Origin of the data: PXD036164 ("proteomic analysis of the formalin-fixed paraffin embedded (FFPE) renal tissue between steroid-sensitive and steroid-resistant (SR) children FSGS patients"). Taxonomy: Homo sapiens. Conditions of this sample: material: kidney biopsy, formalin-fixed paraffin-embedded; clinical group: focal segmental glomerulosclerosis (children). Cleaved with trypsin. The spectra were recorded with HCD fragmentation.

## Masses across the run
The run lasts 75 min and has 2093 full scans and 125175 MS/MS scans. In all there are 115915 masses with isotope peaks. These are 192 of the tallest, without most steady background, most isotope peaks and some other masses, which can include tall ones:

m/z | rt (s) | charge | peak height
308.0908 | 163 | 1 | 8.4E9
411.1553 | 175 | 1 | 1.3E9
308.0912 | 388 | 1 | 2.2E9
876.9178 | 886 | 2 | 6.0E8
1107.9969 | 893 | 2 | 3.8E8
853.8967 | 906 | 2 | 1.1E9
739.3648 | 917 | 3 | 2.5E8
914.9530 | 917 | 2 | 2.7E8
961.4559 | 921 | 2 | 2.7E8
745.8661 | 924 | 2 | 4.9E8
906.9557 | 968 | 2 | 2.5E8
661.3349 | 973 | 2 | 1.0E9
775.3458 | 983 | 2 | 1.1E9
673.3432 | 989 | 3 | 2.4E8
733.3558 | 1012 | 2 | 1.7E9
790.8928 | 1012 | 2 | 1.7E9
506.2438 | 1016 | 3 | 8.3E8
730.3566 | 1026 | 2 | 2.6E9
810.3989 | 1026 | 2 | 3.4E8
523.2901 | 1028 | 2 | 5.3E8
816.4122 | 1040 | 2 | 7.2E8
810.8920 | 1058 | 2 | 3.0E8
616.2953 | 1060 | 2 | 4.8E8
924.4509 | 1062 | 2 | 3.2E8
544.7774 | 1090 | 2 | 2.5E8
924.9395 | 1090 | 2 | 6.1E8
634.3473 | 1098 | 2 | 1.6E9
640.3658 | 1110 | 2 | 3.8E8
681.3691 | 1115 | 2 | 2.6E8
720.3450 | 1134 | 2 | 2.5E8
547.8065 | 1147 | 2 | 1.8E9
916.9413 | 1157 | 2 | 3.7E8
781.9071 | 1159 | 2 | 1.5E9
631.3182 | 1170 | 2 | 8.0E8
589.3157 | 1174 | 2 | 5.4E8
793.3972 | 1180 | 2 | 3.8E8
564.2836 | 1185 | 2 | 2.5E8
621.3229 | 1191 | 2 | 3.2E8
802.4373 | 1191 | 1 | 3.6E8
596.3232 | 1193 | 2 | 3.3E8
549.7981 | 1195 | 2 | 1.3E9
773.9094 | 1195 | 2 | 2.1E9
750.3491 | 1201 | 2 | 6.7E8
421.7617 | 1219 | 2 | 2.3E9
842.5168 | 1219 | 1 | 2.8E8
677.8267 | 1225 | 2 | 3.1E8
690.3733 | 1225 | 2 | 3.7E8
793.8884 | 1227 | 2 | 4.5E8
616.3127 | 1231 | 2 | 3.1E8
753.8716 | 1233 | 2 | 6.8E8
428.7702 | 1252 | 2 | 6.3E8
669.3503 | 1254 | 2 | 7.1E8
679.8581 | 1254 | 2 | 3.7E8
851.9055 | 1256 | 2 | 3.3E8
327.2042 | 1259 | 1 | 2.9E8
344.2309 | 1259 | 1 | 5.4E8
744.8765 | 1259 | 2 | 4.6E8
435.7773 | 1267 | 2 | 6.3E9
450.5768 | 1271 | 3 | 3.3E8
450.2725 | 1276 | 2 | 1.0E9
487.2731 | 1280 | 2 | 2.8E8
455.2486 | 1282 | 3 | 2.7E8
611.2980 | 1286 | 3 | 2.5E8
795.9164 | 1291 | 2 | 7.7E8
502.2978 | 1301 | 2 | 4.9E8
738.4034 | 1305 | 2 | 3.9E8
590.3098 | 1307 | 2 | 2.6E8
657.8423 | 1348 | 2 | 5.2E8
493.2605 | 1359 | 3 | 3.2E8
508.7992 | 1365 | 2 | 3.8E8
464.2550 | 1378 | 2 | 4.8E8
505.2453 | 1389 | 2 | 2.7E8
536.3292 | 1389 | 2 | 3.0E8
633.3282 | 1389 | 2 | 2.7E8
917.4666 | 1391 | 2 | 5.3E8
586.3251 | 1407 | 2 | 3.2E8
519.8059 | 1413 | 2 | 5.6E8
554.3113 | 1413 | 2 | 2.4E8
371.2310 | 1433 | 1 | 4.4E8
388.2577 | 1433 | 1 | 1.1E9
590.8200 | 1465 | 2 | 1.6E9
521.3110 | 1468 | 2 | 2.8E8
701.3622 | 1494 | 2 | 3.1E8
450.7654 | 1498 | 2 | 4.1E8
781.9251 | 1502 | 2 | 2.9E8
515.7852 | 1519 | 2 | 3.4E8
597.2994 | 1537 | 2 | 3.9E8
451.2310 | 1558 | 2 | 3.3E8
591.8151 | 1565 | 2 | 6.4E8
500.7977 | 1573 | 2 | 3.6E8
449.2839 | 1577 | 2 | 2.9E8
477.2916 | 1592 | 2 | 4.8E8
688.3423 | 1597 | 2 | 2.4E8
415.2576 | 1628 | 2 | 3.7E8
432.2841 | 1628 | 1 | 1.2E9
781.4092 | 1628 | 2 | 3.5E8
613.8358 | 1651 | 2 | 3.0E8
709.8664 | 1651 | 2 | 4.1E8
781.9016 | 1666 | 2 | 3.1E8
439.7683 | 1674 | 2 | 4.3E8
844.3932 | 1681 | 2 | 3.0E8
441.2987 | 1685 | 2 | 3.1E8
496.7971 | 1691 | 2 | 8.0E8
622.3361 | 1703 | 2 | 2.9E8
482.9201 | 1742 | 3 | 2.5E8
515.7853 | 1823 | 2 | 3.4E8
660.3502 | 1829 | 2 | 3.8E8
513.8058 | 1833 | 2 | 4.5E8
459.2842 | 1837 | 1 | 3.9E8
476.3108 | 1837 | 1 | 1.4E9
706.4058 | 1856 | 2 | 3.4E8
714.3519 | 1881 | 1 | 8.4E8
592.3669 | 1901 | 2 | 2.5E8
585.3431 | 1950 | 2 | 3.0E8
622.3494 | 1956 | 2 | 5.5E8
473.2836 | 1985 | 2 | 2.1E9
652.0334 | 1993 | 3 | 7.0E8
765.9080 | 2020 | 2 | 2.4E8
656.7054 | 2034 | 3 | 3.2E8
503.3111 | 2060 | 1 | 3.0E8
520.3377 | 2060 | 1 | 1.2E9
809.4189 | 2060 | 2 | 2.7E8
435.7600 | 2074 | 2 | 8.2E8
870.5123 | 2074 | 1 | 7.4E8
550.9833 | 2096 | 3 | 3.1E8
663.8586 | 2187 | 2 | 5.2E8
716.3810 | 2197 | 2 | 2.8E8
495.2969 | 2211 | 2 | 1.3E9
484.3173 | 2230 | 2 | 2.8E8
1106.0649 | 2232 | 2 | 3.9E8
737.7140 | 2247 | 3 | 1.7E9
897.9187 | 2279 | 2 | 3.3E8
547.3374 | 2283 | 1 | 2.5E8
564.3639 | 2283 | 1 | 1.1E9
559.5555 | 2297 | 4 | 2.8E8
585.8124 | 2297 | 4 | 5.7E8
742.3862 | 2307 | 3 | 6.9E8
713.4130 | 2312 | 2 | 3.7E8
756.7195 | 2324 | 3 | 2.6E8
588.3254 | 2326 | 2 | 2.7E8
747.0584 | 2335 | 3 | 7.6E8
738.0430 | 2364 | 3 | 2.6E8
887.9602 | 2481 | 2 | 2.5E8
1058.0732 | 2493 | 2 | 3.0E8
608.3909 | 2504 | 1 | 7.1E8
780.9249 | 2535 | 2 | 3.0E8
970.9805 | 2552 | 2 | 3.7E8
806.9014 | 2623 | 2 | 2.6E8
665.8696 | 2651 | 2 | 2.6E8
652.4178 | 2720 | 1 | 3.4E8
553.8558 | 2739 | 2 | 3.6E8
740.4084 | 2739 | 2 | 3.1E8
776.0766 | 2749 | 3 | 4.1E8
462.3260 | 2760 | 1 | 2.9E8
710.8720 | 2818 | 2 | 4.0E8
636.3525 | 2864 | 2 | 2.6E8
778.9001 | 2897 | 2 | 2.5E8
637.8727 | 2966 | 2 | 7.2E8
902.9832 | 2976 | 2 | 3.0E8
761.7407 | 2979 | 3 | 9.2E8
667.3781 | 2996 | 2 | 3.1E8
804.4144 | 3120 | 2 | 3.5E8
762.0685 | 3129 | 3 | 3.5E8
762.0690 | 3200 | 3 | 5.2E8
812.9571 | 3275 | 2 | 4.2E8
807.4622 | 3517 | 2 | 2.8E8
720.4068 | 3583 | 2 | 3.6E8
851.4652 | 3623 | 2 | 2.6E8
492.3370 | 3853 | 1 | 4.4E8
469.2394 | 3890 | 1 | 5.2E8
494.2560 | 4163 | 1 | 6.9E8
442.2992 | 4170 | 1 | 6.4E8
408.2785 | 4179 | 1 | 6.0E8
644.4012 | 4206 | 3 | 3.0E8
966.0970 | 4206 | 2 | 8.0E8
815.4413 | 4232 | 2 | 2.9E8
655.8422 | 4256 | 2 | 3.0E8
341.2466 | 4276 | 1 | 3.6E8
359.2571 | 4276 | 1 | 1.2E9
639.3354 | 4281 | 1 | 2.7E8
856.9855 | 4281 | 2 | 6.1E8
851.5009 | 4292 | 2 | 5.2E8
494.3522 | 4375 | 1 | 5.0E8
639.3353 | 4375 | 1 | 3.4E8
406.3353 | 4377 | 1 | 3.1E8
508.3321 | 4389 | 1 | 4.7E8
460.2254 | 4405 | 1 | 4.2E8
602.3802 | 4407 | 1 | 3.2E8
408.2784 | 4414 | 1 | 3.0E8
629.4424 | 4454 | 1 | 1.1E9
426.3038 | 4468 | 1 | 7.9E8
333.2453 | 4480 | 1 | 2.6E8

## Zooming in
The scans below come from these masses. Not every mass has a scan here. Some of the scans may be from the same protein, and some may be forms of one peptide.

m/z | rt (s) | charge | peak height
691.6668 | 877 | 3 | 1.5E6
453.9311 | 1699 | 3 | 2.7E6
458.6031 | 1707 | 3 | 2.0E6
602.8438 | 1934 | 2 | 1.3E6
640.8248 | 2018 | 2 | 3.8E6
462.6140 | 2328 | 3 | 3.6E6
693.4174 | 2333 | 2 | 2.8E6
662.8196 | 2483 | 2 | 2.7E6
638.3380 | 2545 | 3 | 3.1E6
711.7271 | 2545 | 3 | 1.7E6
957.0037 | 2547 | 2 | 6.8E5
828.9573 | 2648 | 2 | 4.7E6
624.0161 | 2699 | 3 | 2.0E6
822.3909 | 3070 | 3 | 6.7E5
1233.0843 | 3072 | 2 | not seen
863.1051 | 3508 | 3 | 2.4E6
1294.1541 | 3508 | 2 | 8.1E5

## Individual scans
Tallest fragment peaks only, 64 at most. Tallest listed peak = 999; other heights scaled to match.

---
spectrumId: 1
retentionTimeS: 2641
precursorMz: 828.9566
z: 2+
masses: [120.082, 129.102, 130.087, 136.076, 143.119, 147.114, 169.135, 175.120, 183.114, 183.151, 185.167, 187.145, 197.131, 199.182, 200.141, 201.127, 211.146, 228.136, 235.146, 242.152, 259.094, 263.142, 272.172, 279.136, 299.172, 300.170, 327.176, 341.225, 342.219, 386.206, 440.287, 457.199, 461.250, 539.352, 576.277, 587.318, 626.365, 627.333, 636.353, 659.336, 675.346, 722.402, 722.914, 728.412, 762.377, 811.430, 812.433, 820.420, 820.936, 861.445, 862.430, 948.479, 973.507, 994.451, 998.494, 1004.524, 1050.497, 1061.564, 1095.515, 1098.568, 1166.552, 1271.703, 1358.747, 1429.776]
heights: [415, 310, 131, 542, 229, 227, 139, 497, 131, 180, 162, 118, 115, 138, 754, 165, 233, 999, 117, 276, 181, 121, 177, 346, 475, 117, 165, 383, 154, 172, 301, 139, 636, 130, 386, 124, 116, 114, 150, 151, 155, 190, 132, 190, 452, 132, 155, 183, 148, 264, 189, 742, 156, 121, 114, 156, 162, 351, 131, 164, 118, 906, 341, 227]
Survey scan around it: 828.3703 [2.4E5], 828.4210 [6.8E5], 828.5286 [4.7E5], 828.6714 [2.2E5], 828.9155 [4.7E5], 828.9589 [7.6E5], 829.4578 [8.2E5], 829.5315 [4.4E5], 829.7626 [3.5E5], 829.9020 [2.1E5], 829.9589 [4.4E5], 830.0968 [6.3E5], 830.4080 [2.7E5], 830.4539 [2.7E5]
What each peak is:
* 175.120 = y1
* 461.250 = y4
* 576.277 = y5
* 675.346 = y6
* 762.377 = y7
* 861.445 = y8
* 948.479 = y9
* 1061.564 = y10
* 1271.703 = y12
* 636.353 = y12(2+)
* 1358.747 = y13
* 1429.776 = y14
* 228.136 = b2
* 299.172 = b3
* 386.206 = b4
* 200.141 = a2
* 183.151 = PL-CO internal
* 211.146 = PL internal
Putative peptide: NLASPLLSVSVDGTQR (99%)
Protein: Propionyl-CoA carboxylase alpha chain, mitochondrial (PCCA, P05165)

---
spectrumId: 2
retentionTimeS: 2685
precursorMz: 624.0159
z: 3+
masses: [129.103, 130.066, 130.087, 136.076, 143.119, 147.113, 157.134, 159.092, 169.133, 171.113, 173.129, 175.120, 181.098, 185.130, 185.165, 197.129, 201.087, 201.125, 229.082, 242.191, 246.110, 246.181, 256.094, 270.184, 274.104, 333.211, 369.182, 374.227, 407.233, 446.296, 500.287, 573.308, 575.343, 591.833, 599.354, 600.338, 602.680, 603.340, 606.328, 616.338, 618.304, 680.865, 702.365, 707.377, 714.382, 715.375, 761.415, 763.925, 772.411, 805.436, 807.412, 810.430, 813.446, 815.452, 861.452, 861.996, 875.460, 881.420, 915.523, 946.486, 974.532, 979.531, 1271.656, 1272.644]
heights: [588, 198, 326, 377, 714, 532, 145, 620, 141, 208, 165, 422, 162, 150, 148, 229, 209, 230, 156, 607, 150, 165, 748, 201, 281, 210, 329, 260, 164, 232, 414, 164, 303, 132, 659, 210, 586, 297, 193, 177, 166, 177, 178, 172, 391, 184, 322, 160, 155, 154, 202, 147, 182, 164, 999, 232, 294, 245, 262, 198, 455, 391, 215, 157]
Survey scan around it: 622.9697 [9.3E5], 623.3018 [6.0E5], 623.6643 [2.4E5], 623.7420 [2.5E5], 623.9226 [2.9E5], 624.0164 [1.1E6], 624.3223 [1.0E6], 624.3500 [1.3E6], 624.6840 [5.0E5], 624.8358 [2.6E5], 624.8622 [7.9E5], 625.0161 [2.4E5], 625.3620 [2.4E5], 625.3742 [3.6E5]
What each peak is:
* 147.113 = y1
* 246.181 = y2
* 333.211 = y3
* 446.296 = y4
* 575.343 = y5
* 761.415 = y6
* 875.460 = y7
* 946.486 = y8
* 1271.656 = y11
* 707.377 = y12(2+)
* 763.925 = y13(2+)
* 813.446 = y14(2+)
* 861.996 = y15(2+)
* 599.354 = b5
* 129.103 = y1-H2O
* 130.087 = y1-NH3
* 181.098 = b2-CH4SO
* 159.092 = imm. W
Putative peptide: M(ox)PVIK(me)PDIANWELSVK (80%)
Protein: Propionyl-CoA carboxylase alpha chain, mitochondrial (PCCA, P05165), if the peptide is right

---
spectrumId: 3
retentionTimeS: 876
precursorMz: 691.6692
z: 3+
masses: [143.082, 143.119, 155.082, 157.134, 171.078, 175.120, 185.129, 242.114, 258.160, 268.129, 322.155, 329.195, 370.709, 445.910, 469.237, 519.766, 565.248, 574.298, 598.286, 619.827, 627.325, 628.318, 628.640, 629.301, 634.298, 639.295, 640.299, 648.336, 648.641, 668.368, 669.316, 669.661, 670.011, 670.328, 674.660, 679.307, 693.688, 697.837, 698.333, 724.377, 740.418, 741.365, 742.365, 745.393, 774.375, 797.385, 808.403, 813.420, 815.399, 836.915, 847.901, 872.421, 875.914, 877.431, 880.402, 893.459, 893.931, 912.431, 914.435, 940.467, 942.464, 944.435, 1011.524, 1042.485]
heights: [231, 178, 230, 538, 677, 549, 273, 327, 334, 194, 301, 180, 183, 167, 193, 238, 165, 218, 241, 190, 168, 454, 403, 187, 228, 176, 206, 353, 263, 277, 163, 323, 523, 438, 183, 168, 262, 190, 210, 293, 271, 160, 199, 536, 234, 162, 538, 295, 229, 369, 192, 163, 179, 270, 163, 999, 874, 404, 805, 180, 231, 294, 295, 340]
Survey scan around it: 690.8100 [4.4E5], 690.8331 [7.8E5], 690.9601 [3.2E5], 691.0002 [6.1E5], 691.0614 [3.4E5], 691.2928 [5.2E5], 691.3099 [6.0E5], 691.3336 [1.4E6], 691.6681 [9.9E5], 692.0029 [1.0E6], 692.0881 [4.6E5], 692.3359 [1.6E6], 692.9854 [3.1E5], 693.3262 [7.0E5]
What each peak is: none made
Putative peptide: no confident match

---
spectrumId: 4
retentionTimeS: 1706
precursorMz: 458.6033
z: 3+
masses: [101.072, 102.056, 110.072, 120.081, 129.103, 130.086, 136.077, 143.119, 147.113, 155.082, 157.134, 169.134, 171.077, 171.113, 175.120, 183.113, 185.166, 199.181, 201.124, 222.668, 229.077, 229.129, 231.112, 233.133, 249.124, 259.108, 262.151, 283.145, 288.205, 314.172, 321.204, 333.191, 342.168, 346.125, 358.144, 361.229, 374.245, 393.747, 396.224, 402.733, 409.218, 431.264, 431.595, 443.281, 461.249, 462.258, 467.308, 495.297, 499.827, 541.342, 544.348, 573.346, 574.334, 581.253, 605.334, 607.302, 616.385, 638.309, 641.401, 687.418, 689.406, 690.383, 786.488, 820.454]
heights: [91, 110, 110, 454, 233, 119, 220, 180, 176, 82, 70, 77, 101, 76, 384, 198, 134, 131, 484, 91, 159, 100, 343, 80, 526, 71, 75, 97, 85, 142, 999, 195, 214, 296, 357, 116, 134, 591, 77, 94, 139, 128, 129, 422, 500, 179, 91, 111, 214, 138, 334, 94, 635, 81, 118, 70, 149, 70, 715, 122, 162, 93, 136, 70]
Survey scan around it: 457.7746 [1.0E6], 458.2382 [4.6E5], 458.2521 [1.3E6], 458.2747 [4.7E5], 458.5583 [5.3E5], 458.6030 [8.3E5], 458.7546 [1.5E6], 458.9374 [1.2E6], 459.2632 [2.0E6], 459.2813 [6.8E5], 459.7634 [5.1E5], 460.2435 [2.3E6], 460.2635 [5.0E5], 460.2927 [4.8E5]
What each peak is:
* 175.120 = y1
* 288.205 = y2
* 222.668 = y3(2+)
* 616.385 = y5
* 786.488 = y7
* 393.747 = y7(2+)
* 443.281 = y8(2+)
* 499.827 = y9(2+)
* 573.346 = y10(2+)
* 541.342 = y10-CH4SO(2+)
* 358.144 = b3-H2O
* 102.056 = a1
* 201.124 = a2
Putative peptide: EVM(ox)LVGIGDK(me2)IR (90%)
Protein: ATP synthase F(1) complex subunit gamma, mitochondrial (ATP5F1C, P36542)

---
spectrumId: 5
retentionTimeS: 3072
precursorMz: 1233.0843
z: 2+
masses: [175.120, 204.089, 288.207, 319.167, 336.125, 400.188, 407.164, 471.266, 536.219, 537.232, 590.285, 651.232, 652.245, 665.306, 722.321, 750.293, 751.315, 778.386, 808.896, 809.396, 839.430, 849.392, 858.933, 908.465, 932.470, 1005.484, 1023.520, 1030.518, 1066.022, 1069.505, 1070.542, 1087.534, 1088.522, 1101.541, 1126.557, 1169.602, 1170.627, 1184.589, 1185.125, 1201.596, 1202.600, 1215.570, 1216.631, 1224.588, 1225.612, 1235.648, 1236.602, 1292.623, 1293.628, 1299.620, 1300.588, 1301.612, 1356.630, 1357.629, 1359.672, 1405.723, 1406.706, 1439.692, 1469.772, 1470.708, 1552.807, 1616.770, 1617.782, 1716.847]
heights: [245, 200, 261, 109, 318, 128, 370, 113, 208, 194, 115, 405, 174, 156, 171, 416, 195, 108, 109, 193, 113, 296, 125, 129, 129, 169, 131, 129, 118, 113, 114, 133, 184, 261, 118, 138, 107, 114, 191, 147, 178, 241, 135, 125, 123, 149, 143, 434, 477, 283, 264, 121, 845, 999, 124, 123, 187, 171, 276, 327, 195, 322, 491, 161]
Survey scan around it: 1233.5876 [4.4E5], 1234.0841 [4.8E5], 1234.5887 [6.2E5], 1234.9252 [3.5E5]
What each peak is:
* 319.167 = y3
* 537.232 = y5
* 665.306 = y6
* 778.386 = y7
* 1087.534 = y10
* 1299.620 = y12
* 1356.630 = y13
* 1616.770 = y15
* 808.896 = y15(2+)
* 336.125 = b3
* 407.164 = b4
* 651.232 = b6
* 750.293 = b7
* 1069.505 = y10-H2O
* 1405.723 = y14-CH4SO
* 1224.588 = p-NH3(2+)
* 809.396 = y15(2+) iso1
* 1357.629 = y13 iso1
* 1617.782 = y15 iso1
Putative peptide: C(triox)LAAEDVVFIGPDTHAIQAM(ox)GDK (85%)
Protein: Propionyl-CoA carboxylase alpha chain, mitochondrial (PCCA, P05165)

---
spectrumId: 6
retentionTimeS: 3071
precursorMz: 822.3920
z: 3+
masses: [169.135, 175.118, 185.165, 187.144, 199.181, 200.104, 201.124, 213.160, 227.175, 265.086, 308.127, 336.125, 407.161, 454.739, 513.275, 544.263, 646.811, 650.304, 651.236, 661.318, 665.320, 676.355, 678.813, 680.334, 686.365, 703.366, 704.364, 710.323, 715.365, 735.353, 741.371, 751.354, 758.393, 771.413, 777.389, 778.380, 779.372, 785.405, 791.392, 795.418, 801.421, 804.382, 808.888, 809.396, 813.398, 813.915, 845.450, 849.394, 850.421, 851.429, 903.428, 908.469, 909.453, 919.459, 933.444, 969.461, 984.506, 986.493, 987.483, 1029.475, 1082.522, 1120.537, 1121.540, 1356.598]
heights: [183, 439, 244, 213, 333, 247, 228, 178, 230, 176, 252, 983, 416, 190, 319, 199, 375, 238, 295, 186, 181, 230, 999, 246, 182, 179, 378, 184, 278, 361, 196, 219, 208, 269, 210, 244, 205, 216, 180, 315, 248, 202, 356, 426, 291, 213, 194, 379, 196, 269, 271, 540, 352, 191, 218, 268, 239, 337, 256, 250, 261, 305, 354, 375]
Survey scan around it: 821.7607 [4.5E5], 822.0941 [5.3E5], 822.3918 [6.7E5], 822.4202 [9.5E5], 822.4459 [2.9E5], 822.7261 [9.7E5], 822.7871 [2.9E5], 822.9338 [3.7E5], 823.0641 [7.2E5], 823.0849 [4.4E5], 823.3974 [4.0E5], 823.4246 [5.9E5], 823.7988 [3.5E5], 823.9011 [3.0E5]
What each peak is:
* 778.380 = y7
* 544.263 = y10(2+)
* 650.304 = y12(2+)
* 1356.598 = y13
* 678.813 = y13(2+)
* 735.353 = y14(2+)
* 808.888 = y15(2+)
* 265.086 = b2
* 336.125 = b3
* 407.161 = b4
* 651.236 = b6
* 969.461 = y9-NH3
* 646.811 = y13-CH4SO(2+)
* 308.127 = a3
* 809.396 = y15(2+) iso1
Putative peptide: C(triox)LAAEDVVFIGPDTHAIQAM(ox)GDK (40%)
Protein: Propionyl-CoA carboxylase alpha chain, mitochondrial (PCCA, P05165), if the peptide is right

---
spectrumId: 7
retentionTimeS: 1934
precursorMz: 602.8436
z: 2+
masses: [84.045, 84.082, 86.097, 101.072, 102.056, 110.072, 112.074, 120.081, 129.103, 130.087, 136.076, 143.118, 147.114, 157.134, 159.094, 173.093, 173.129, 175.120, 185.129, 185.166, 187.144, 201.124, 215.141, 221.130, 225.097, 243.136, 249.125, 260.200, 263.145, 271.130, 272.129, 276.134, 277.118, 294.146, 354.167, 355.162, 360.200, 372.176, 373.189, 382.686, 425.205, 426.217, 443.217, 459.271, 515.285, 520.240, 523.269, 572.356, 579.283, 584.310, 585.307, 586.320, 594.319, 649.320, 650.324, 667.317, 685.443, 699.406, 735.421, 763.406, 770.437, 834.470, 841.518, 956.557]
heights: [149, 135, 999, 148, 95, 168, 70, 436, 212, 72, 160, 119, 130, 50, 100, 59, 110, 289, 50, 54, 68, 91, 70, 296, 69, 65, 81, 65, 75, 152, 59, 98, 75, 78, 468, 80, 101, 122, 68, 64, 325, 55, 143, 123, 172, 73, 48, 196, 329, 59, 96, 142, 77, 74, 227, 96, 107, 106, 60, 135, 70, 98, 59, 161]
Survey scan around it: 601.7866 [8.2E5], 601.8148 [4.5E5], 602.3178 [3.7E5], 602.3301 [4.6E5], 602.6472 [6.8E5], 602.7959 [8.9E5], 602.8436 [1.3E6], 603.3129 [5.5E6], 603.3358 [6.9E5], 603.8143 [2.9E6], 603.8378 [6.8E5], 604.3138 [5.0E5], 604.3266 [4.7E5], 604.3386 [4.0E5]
What each peak is:
* 175.120 = y1
* 360.200 = y3
* 459.271 = y4
* 572.356 = y5
* 685.443 = y6
* 841.518 = y7
* 956.557 = y8
* 249.125 = b2
* 520.240 = b4
* 221.130 = a2
* 594.319 = p-NH3(2+)
* 86.097 = imm. L/I
* 120.081 = imm. F
Putative peptide: TFDK(fo)ILVANR (90%)
Protein: Propionyl-CoA carboxylase alpha chain, mitochondrial (PCCA, P05165)

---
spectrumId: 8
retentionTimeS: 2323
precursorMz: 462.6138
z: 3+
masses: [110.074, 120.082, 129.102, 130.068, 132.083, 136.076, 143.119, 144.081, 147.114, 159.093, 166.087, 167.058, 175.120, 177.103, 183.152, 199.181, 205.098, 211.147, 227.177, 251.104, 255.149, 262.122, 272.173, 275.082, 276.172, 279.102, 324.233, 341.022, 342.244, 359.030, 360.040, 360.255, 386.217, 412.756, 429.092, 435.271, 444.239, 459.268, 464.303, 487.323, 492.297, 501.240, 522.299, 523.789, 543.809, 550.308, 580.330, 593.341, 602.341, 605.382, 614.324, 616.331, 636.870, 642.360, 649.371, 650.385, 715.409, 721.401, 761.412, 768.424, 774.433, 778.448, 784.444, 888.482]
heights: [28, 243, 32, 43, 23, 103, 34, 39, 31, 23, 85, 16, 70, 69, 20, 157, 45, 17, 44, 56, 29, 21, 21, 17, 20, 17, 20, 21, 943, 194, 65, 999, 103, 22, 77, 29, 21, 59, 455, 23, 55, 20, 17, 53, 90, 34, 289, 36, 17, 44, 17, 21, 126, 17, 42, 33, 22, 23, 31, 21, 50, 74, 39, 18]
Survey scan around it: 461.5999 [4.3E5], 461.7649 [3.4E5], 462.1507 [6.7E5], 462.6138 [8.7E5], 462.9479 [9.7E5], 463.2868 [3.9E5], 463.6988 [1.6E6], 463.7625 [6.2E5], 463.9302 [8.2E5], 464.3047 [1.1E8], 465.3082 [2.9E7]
What each peak is:
* 175.120 = y1
* 272.173 = y2
* 386.217 = y3
* 501.240 = y4
* 614.324 = y5
* 459.268 = y7(2+)
* 523.789 = y8(2+)
* 580.330 = y9(2+)
* 636.870 = y10(2+)
* 227.177 = b2
* 255.149 = y2-NH3
* 492.297 = b8-NH3(2+)
* 199.181 = a2
* 120.082 = imm. F
Putative peptide: LLIEK(me2)FIDNPR (80%)
Protein: Propionyl-CoA carboxylase alpha chain, mitochondrial (PCCA, P05165), if the peptide is right

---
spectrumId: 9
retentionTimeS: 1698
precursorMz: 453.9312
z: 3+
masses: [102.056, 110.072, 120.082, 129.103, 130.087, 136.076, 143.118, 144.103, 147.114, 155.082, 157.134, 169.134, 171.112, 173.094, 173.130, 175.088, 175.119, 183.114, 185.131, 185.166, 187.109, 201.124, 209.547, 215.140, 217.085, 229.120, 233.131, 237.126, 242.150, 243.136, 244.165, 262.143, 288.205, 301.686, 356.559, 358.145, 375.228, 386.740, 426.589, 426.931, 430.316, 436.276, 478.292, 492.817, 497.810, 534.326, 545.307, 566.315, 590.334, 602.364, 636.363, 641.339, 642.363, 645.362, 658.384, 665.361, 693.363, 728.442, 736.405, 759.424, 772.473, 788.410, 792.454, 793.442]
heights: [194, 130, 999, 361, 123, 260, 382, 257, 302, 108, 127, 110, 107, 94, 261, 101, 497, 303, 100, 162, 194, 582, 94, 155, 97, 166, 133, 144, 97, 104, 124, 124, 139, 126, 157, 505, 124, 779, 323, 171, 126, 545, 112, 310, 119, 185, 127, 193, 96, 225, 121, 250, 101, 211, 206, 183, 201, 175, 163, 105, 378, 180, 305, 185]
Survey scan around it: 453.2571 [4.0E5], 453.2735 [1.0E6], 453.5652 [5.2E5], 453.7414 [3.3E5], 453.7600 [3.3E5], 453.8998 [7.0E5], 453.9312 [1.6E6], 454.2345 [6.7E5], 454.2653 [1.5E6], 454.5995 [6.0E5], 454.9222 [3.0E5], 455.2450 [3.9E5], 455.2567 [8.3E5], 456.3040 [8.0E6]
Relative to scan 4, this peptide measures about 14.02 Da lighter. Recurring here: scan 4's y1 and y2. Shifted by that mass, divided by the ion's charge: scan 4's y5 to 602.364, y7 to 772.473, y7(2+) to 386.740, y8(2+) to 436.276, y9(2+) to 492.817.
What each peak is:
* 175.119 = y1
* 288.205 = y2
* 430.316 = y3
* 602.364 = y5
* 301.686 = y5(2+)
* 772.473 = y7
* 386.740 = y7(2+)
* 436.276 = y8(2+)
* 492.817 = y9(2+)
* 229.120 = b2
* 358.145 = b3-H2O
* 102.056 = a1
* 201.124 = a2
Putative peptide: EVM(ox)LVGIGDK(me)IR (90%)
Protein: ATP synthase F(1) complex subunit gamma, mitochondrial (ATP5F1C, P36542)

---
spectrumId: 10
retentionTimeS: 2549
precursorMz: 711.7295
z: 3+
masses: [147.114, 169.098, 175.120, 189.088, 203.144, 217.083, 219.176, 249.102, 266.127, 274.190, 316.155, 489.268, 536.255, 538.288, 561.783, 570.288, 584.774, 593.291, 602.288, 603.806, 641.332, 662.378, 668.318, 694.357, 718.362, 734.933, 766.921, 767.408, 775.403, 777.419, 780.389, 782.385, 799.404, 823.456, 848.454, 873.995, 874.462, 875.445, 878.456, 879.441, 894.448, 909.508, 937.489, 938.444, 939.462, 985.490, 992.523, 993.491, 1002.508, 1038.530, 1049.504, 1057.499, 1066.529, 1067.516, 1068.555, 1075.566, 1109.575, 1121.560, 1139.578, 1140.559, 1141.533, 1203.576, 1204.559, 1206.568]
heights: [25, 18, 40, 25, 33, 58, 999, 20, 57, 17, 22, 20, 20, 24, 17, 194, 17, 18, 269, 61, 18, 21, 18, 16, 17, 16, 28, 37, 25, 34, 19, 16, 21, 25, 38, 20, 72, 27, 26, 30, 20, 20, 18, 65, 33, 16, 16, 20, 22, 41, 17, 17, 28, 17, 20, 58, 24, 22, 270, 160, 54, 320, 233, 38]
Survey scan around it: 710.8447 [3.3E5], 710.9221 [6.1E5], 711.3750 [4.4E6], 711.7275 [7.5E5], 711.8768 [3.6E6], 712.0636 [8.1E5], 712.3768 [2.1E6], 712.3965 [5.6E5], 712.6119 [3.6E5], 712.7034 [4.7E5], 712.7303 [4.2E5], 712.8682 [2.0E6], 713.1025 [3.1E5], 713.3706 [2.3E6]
What each peak is:
* 147.114 = y1
* 489.268 = y5
* 848.454 = y8
* 766.921 = y15(2+)
* 823.456 = y16(2+)
* 873.995 = y17(2+)
* 909.508 = y18(2+)
* 217.083 = b2
* 316.155 = b3
* 189.088 = a2
Putative peptide: SEVATLTAAGK(me2)EVM(ox)LVGIGDK (35%)
Protein: ATP synthase F(1) complex subunit gamma, mitochondrial (ATP5F1C, P36542), if the peptide is right

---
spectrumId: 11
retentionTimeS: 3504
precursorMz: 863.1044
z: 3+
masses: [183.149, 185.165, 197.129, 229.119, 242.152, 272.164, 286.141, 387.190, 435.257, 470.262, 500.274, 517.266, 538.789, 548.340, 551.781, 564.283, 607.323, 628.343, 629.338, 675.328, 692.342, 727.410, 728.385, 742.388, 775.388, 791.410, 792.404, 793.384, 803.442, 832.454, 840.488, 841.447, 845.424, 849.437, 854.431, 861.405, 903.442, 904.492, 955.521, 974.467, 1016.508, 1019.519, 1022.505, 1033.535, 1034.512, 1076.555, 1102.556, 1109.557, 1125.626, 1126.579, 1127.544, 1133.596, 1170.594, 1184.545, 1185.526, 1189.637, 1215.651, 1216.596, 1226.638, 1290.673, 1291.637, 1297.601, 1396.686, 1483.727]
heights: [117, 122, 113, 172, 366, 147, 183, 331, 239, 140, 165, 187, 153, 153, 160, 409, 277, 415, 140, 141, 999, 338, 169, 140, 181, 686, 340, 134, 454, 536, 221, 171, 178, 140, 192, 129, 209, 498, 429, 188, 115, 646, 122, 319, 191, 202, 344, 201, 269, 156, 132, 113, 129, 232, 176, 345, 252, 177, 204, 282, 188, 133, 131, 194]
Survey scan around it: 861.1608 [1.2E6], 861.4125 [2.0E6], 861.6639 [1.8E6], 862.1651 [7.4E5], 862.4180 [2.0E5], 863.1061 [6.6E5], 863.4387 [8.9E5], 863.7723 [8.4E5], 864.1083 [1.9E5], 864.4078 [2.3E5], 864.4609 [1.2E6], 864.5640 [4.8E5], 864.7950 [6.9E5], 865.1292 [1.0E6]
What each peak is:
* 564.283 = y4
* 692.342 = y5
* 791.410 = y6
* 1019.519 = y8
* 1189.637 = y10
* 1290.673 = y11
* 242.152 = b2
* 470.262 = b4
* 607.323 = b5
* 803.442 = b7
* 904.492 = b8
* 1033.535 = b9
* 517.266 = b9(2+)
* 1184.545 = b10
* 1297.601 = b11
* 628.343 = y5-CH4SO
* 727.410 = y6-CH4SO
* 955.521 = y8-CH4SO
* 1125.626 = y10-CH4SO
* 1016.508 = b9-NH3
* 286.141 = GLD internal
* 387.190 = TGLD internal
Putative peptide: LQVEHPVTEC(triox)ITGLDLVQEM(ox)IR (90%)
Protein: Propionyl-CoA carboxylase alpha chain, mitochondrial (PCCA, P05165)

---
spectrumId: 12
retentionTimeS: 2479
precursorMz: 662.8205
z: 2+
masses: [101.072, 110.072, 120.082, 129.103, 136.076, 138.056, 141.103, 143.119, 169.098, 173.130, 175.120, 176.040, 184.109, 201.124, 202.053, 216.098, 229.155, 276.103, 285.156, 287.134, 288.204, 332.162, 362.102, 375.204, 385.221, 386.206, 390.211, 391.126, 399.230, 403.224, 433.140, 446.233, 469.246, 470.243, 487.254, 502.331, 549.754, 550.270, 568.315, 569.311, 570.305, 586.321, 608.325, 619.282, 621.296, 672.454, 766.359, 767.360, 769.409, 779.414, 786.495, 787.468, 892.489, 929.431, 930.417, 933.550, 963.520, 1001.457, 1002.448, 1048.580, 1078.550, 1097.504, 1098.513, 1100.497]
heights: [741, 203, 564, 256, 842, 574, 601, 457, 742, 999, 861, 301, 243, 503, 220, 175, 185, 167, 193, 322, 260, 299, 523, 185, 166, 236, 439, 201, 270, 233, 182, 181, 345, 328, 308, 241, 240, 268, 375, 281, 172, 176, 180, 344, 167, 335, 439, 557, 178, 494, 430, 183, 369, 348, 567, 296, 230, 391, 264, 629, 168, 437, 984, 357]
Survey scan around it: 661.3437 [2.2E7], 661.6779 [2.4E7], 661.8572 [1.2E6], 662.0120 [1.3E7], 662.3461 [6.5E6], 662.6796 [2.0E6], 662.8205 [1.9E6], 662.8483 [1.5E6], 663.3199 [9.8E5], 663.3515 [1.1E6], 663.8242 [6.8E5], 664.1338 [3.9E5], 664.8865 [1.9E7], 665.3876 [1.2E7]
What each peak is:
* 175.120 = y1
* 288.204 = y2
* 779.414 = y6
* 390.211 = y6(2+)
* 892.489 = y7
* 963.520 = y8
* 1078.550 = y9
* 176.040 = b1
* 362.102 = b3
* 433.140 = b4
* 136.076 = imm. Y
Putative peptide: (fo)-M(ox)ADALDNYVIR (90%)
Protein: Propionyl-CoA carboxylase alpha chain, mitochondrial (PCCA, P05165)

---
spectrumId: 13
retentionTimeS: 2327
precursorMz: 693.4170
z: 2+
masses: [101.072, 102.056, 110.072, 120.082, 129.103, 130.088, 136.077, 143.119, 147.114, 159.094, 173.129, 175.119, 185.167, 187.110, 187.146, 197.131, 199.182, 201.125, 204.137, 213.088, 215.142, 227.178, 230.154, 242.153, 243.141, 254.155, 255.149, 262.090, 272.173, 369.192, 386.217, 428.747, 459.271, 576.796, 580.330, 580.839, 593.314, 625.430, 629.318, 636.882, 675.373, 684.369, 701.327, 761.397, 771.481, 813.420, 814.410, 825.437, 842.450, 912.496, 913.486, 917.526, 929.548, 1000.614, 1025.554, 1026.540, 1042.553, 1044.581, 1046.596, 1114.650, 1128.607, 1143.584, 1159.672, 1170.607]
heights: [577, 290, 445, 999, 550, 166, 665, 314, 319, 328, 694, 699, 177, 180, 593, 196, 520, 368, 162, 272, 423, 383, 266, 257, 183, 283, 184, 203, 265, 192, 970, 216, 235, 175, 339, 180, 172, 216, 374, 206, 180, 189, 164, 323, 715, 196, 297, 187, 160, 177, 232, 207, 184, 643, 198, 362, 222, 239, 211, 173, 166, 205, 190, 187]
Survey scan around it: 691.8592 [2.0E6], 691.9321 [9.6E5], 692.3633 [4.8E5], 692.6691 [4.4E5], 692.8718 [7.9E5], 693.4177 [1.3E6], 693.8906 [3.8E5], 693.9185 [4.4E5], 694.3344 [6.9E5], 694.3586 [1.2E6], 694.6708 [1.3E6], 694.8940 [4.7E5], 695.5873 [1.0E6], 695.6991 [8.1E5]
What each peak is:
* 175.119 = y1
* 272.173 = y2
* 386.217 = y3
* 761.397 = y6
* 917.526 = y7
* 459.271 = y7(2+)
* 580.330 = y9(2+)
* 636.882 = y10(2+)
* 227.178 = b2
* 625.430 = b5
* 1000.614 = b8
* 1114.650 = b9
* 255.149 = y2-NH3
* 369.192 = y3-NH3
* 199.182 = a2
* 102.056 = imm. E
* 120.082 = imm. F
Putative peptide: LLIEK(me2)FIDNPR (90%)
Protein: Propionyl-CoA carboxylase alpha chain, mitochondrial (PCCA, P05165)

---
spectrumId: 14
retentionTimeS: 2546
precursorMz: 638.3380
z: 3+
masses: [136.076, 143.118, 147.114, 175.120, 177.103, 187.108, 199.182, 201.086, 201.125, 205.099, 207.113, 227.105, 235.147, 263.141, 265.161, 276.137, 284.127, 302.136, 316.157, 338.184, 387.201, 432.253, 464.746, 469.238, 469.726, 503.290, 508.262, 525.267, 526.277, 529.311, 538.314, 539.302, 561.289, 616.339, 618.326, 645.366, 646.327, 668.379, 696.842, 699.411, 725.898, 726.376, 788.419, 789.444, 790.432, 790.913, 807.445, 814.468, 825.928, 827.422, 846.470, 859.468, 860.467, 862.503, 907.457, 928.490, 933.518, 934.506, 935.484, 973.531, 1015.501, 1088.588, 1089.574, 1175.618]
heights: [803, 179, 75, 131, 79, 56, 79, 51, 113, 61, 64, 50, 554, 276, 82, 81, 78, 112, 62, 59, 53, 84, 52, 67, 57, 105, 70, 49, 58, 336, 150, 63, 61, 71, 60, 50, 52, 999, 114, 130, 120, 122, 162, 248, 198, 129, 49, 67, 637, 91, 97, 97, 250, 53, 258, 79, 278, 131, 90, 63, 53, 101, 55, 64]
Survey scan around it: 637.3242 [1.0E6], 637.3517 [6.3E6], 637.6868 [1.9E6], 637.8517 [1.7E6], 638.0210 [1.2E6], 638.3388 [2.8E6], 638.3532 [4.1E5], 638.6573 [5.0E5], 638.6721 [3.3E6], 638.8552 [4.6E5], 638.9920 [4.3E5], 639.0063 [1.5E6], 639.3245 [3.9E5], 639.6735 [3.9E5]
What each peak is:
* 175.120 = y1
* 432.253 = y4
* 529.311 = y5
* 265.161 = y5(2+)
* 699.411 = y7
* 846.470 = y8
* 933.518 = y9
* 538.314 = y10(2+)
* 668.379 = y12(2+)
* 725.898 = y13(2+)
* 825.928 = y15(2+)
* 907.457 = y16(2+)
* 263.141 = b2
* 235.147 = a2
* 177.103 = FG-CO internal
* 201.086 = AE internal
* 201.125 = SI internal
* 205.099 = FG internal
* 136.076 = imm. Y
Putative peptide: VYAEDPYK(me)SFGLPSIGR (90%)
Protein: Propionyl-CoA carboxylase alpha chain, mitochondrial (PCCA, P05165)

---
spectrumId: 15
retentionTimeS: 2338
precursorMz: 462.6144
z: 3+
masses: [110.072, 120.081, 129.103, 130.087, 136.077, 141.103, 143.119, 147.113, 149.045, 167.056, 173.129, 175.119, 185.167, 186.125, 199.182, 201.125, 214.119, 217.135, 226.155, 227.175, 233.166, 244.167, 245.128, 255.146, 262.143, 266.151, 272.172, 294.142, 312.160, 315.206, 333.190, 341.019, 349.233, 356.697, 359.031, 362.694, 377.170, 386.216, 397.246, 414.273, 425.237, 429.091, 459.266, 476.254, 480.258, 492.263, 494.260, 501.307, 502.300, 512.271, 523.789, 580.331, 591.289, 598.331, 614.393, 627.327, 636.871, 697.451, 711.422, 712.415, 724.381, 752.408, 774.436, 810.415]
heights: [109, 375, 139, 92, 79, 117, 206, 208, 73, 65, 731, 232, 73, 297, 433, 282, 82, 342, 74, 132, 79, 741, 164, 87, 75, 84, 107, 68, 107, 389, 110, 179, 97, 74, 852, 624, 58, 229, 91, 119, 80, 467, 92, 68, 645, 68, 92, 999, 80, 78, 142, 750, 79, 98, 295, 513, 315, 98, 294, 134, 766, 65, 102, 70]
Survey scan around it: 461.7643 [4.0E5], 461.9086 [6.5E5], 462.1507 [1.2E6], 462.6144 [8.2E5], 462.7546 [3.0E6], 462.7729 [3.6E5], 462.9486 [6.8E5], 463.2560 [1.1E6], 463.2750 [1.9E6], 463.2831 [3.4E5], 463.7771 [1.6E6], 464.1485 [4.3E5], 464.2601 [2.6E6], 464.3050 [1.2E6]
Same neutral mass as scan 13, at another charge and at about the same time. The peaks in common include scan 13's b2, y1, y2, y3, y7(2+), y9(2+) and y10(2+).
What each peak is:
* 175.119 = y1
* 272.172 = y2
* 386.216 = y3
* 459.266 = y7(2+)
* 523.789 = y8(2+)
* 580.331 = y9(2+)
* 636.871 = y10(2+)
* 227.175 = b2
* 255.146 = y2-NH3
* 199.182 = a2
* 120.081 = imm. F
Putative peptide: LLIEK(me2)FIDNPR (80%)
Protein: Propionyl-CoA carboxylase alpha chain, mitochondrial (PCCA, P05165), if the peptide is right

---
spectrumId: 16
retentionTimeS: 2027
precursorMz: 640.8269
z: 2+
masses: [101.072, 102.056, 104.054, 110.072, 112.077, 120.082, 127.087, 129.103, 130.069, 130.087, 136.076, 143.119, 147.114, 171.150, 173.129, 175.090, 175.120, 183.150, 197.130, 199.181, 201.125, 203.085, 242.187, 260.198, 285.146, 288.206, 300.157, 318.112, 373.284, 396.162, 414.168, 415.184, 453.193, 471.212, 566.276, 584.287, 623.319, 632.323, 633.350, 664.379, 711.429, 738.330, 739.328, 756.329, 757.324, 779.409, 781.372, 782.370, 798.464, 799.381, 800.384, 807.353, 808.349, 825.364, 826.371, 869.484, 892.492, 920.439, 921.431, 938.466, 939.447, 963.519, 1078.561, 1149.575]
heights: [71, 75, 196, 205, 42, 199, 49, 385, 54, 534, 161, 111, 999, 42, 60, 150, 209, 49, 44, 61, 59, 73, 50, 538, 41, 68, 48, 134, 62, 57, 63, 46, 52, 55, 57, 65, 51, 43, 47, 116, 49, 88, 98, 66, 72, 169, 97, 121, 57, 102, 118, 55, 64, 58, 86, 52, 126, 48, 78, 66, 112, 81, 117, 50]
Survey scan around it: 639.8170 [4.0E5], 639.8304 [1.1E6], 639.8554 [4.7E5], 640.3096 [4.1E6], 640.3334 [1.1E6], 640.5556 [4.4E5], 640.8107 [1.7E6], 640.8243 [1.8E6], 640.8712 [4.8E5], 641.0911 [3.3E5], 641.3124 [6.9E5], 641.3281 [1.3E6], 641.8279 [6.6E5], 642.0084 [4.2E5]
Compared with scan 12, the neutral mass is about 43.99 Da lighter. Recurring here: that scan's y1, y2, y6, y7, y8 and y9. Shifted by that mass: scan 12's b3 to 318.112.
What each peak is:
* 175.120 = y1
* 288.206 = y2
* 664.379 = y5
* 779.409 = y6
* 892.492 = y7
* 963.519 = y8
* 1078.561 = y9
* 1149.575 = y10
* 203.085 = b2
* 318.112 = b3
* 175.090 = a2
* 300.157 = DAL internal
* 415.184 = DALD internal
* 104.054 = imm. M
* 136.076 = imm. Y
Putative peptide: MADALDNYVIR (99%)
Protein: Propionyl-CoA carboxylase alpha chain, mitochondrial (PCCA, P05165)

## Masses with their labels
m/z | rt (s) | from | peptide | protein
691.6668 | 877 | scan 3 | unknown | -
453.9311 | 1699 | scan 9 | EVM(ox)LVGIGDK(me)IR | ATP5F1C
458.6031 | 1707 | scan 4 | EVM(ox)LVGIGDK(me2)IR | ATP5F1C
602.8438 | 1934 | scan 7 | TFDK(fo)ILVANR | PCCA
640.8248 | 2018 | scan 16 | MADALDNYVIR | PCCA
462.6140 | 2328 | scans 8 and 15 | LLIEK(me2)FIDNPR (uncertain) | PCCA, if the peptide is right
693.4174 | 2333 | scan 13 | LLIEK(me2)FIDNPR | PCCA
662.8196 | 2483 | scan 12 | (fo)-M(ox)ADALDNYVIR | PCCA
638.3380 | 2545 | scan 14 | VYAEDPYK(me)SFGLPSIGR | PCCA
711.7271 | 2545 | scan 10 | SEVATLTAAGK(me2)EVM(ox)LVGIGDK (only a guess) | ATP5F1C, if the peptide is right
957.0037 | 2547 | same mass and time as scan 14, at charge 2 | VYAEDPYK(me)SFGLPSIGR | PCCA
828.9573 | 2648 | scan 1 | NLASPLLSVSVDGTQR | PCCA
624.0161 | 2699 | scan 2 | M(ox)PVIK(me)PDIANWELSVK (uncertain) | PCCA, if the peptide is right
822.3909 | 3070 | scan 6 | C(triox)LAAEDVVFIGPDTHAIQAM(ox)GDK (only a guess) | PCCA, if the peptide is right
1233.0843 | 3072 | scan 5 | C(triox)LAAEDVVFIGPDTHAIQAM(ox)GDK | PCCA
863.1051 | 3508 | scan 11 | LQVEHPVTEC(triox)ITGLDLVQEM(ox)IR | PCCA
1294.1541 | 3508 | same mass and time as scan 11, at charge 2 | LQVEHPVTEC(triox)ITGLDLVQEM(ox)IR | PCCA

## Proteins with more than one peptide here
- Scans 1, 5, 7, 11, 12, 13, 14 and 16: 7 peptides of Propionyl-CoA carboxylase alpha chain, mitochondrial (PCCA, P05165). These scans cover residues 62-71, 155-177, 258-268, 354-375, 400-416, 466-476 and 597-612 of its 728 residues. Scans 2, 6, 8 and 15 may belong here too.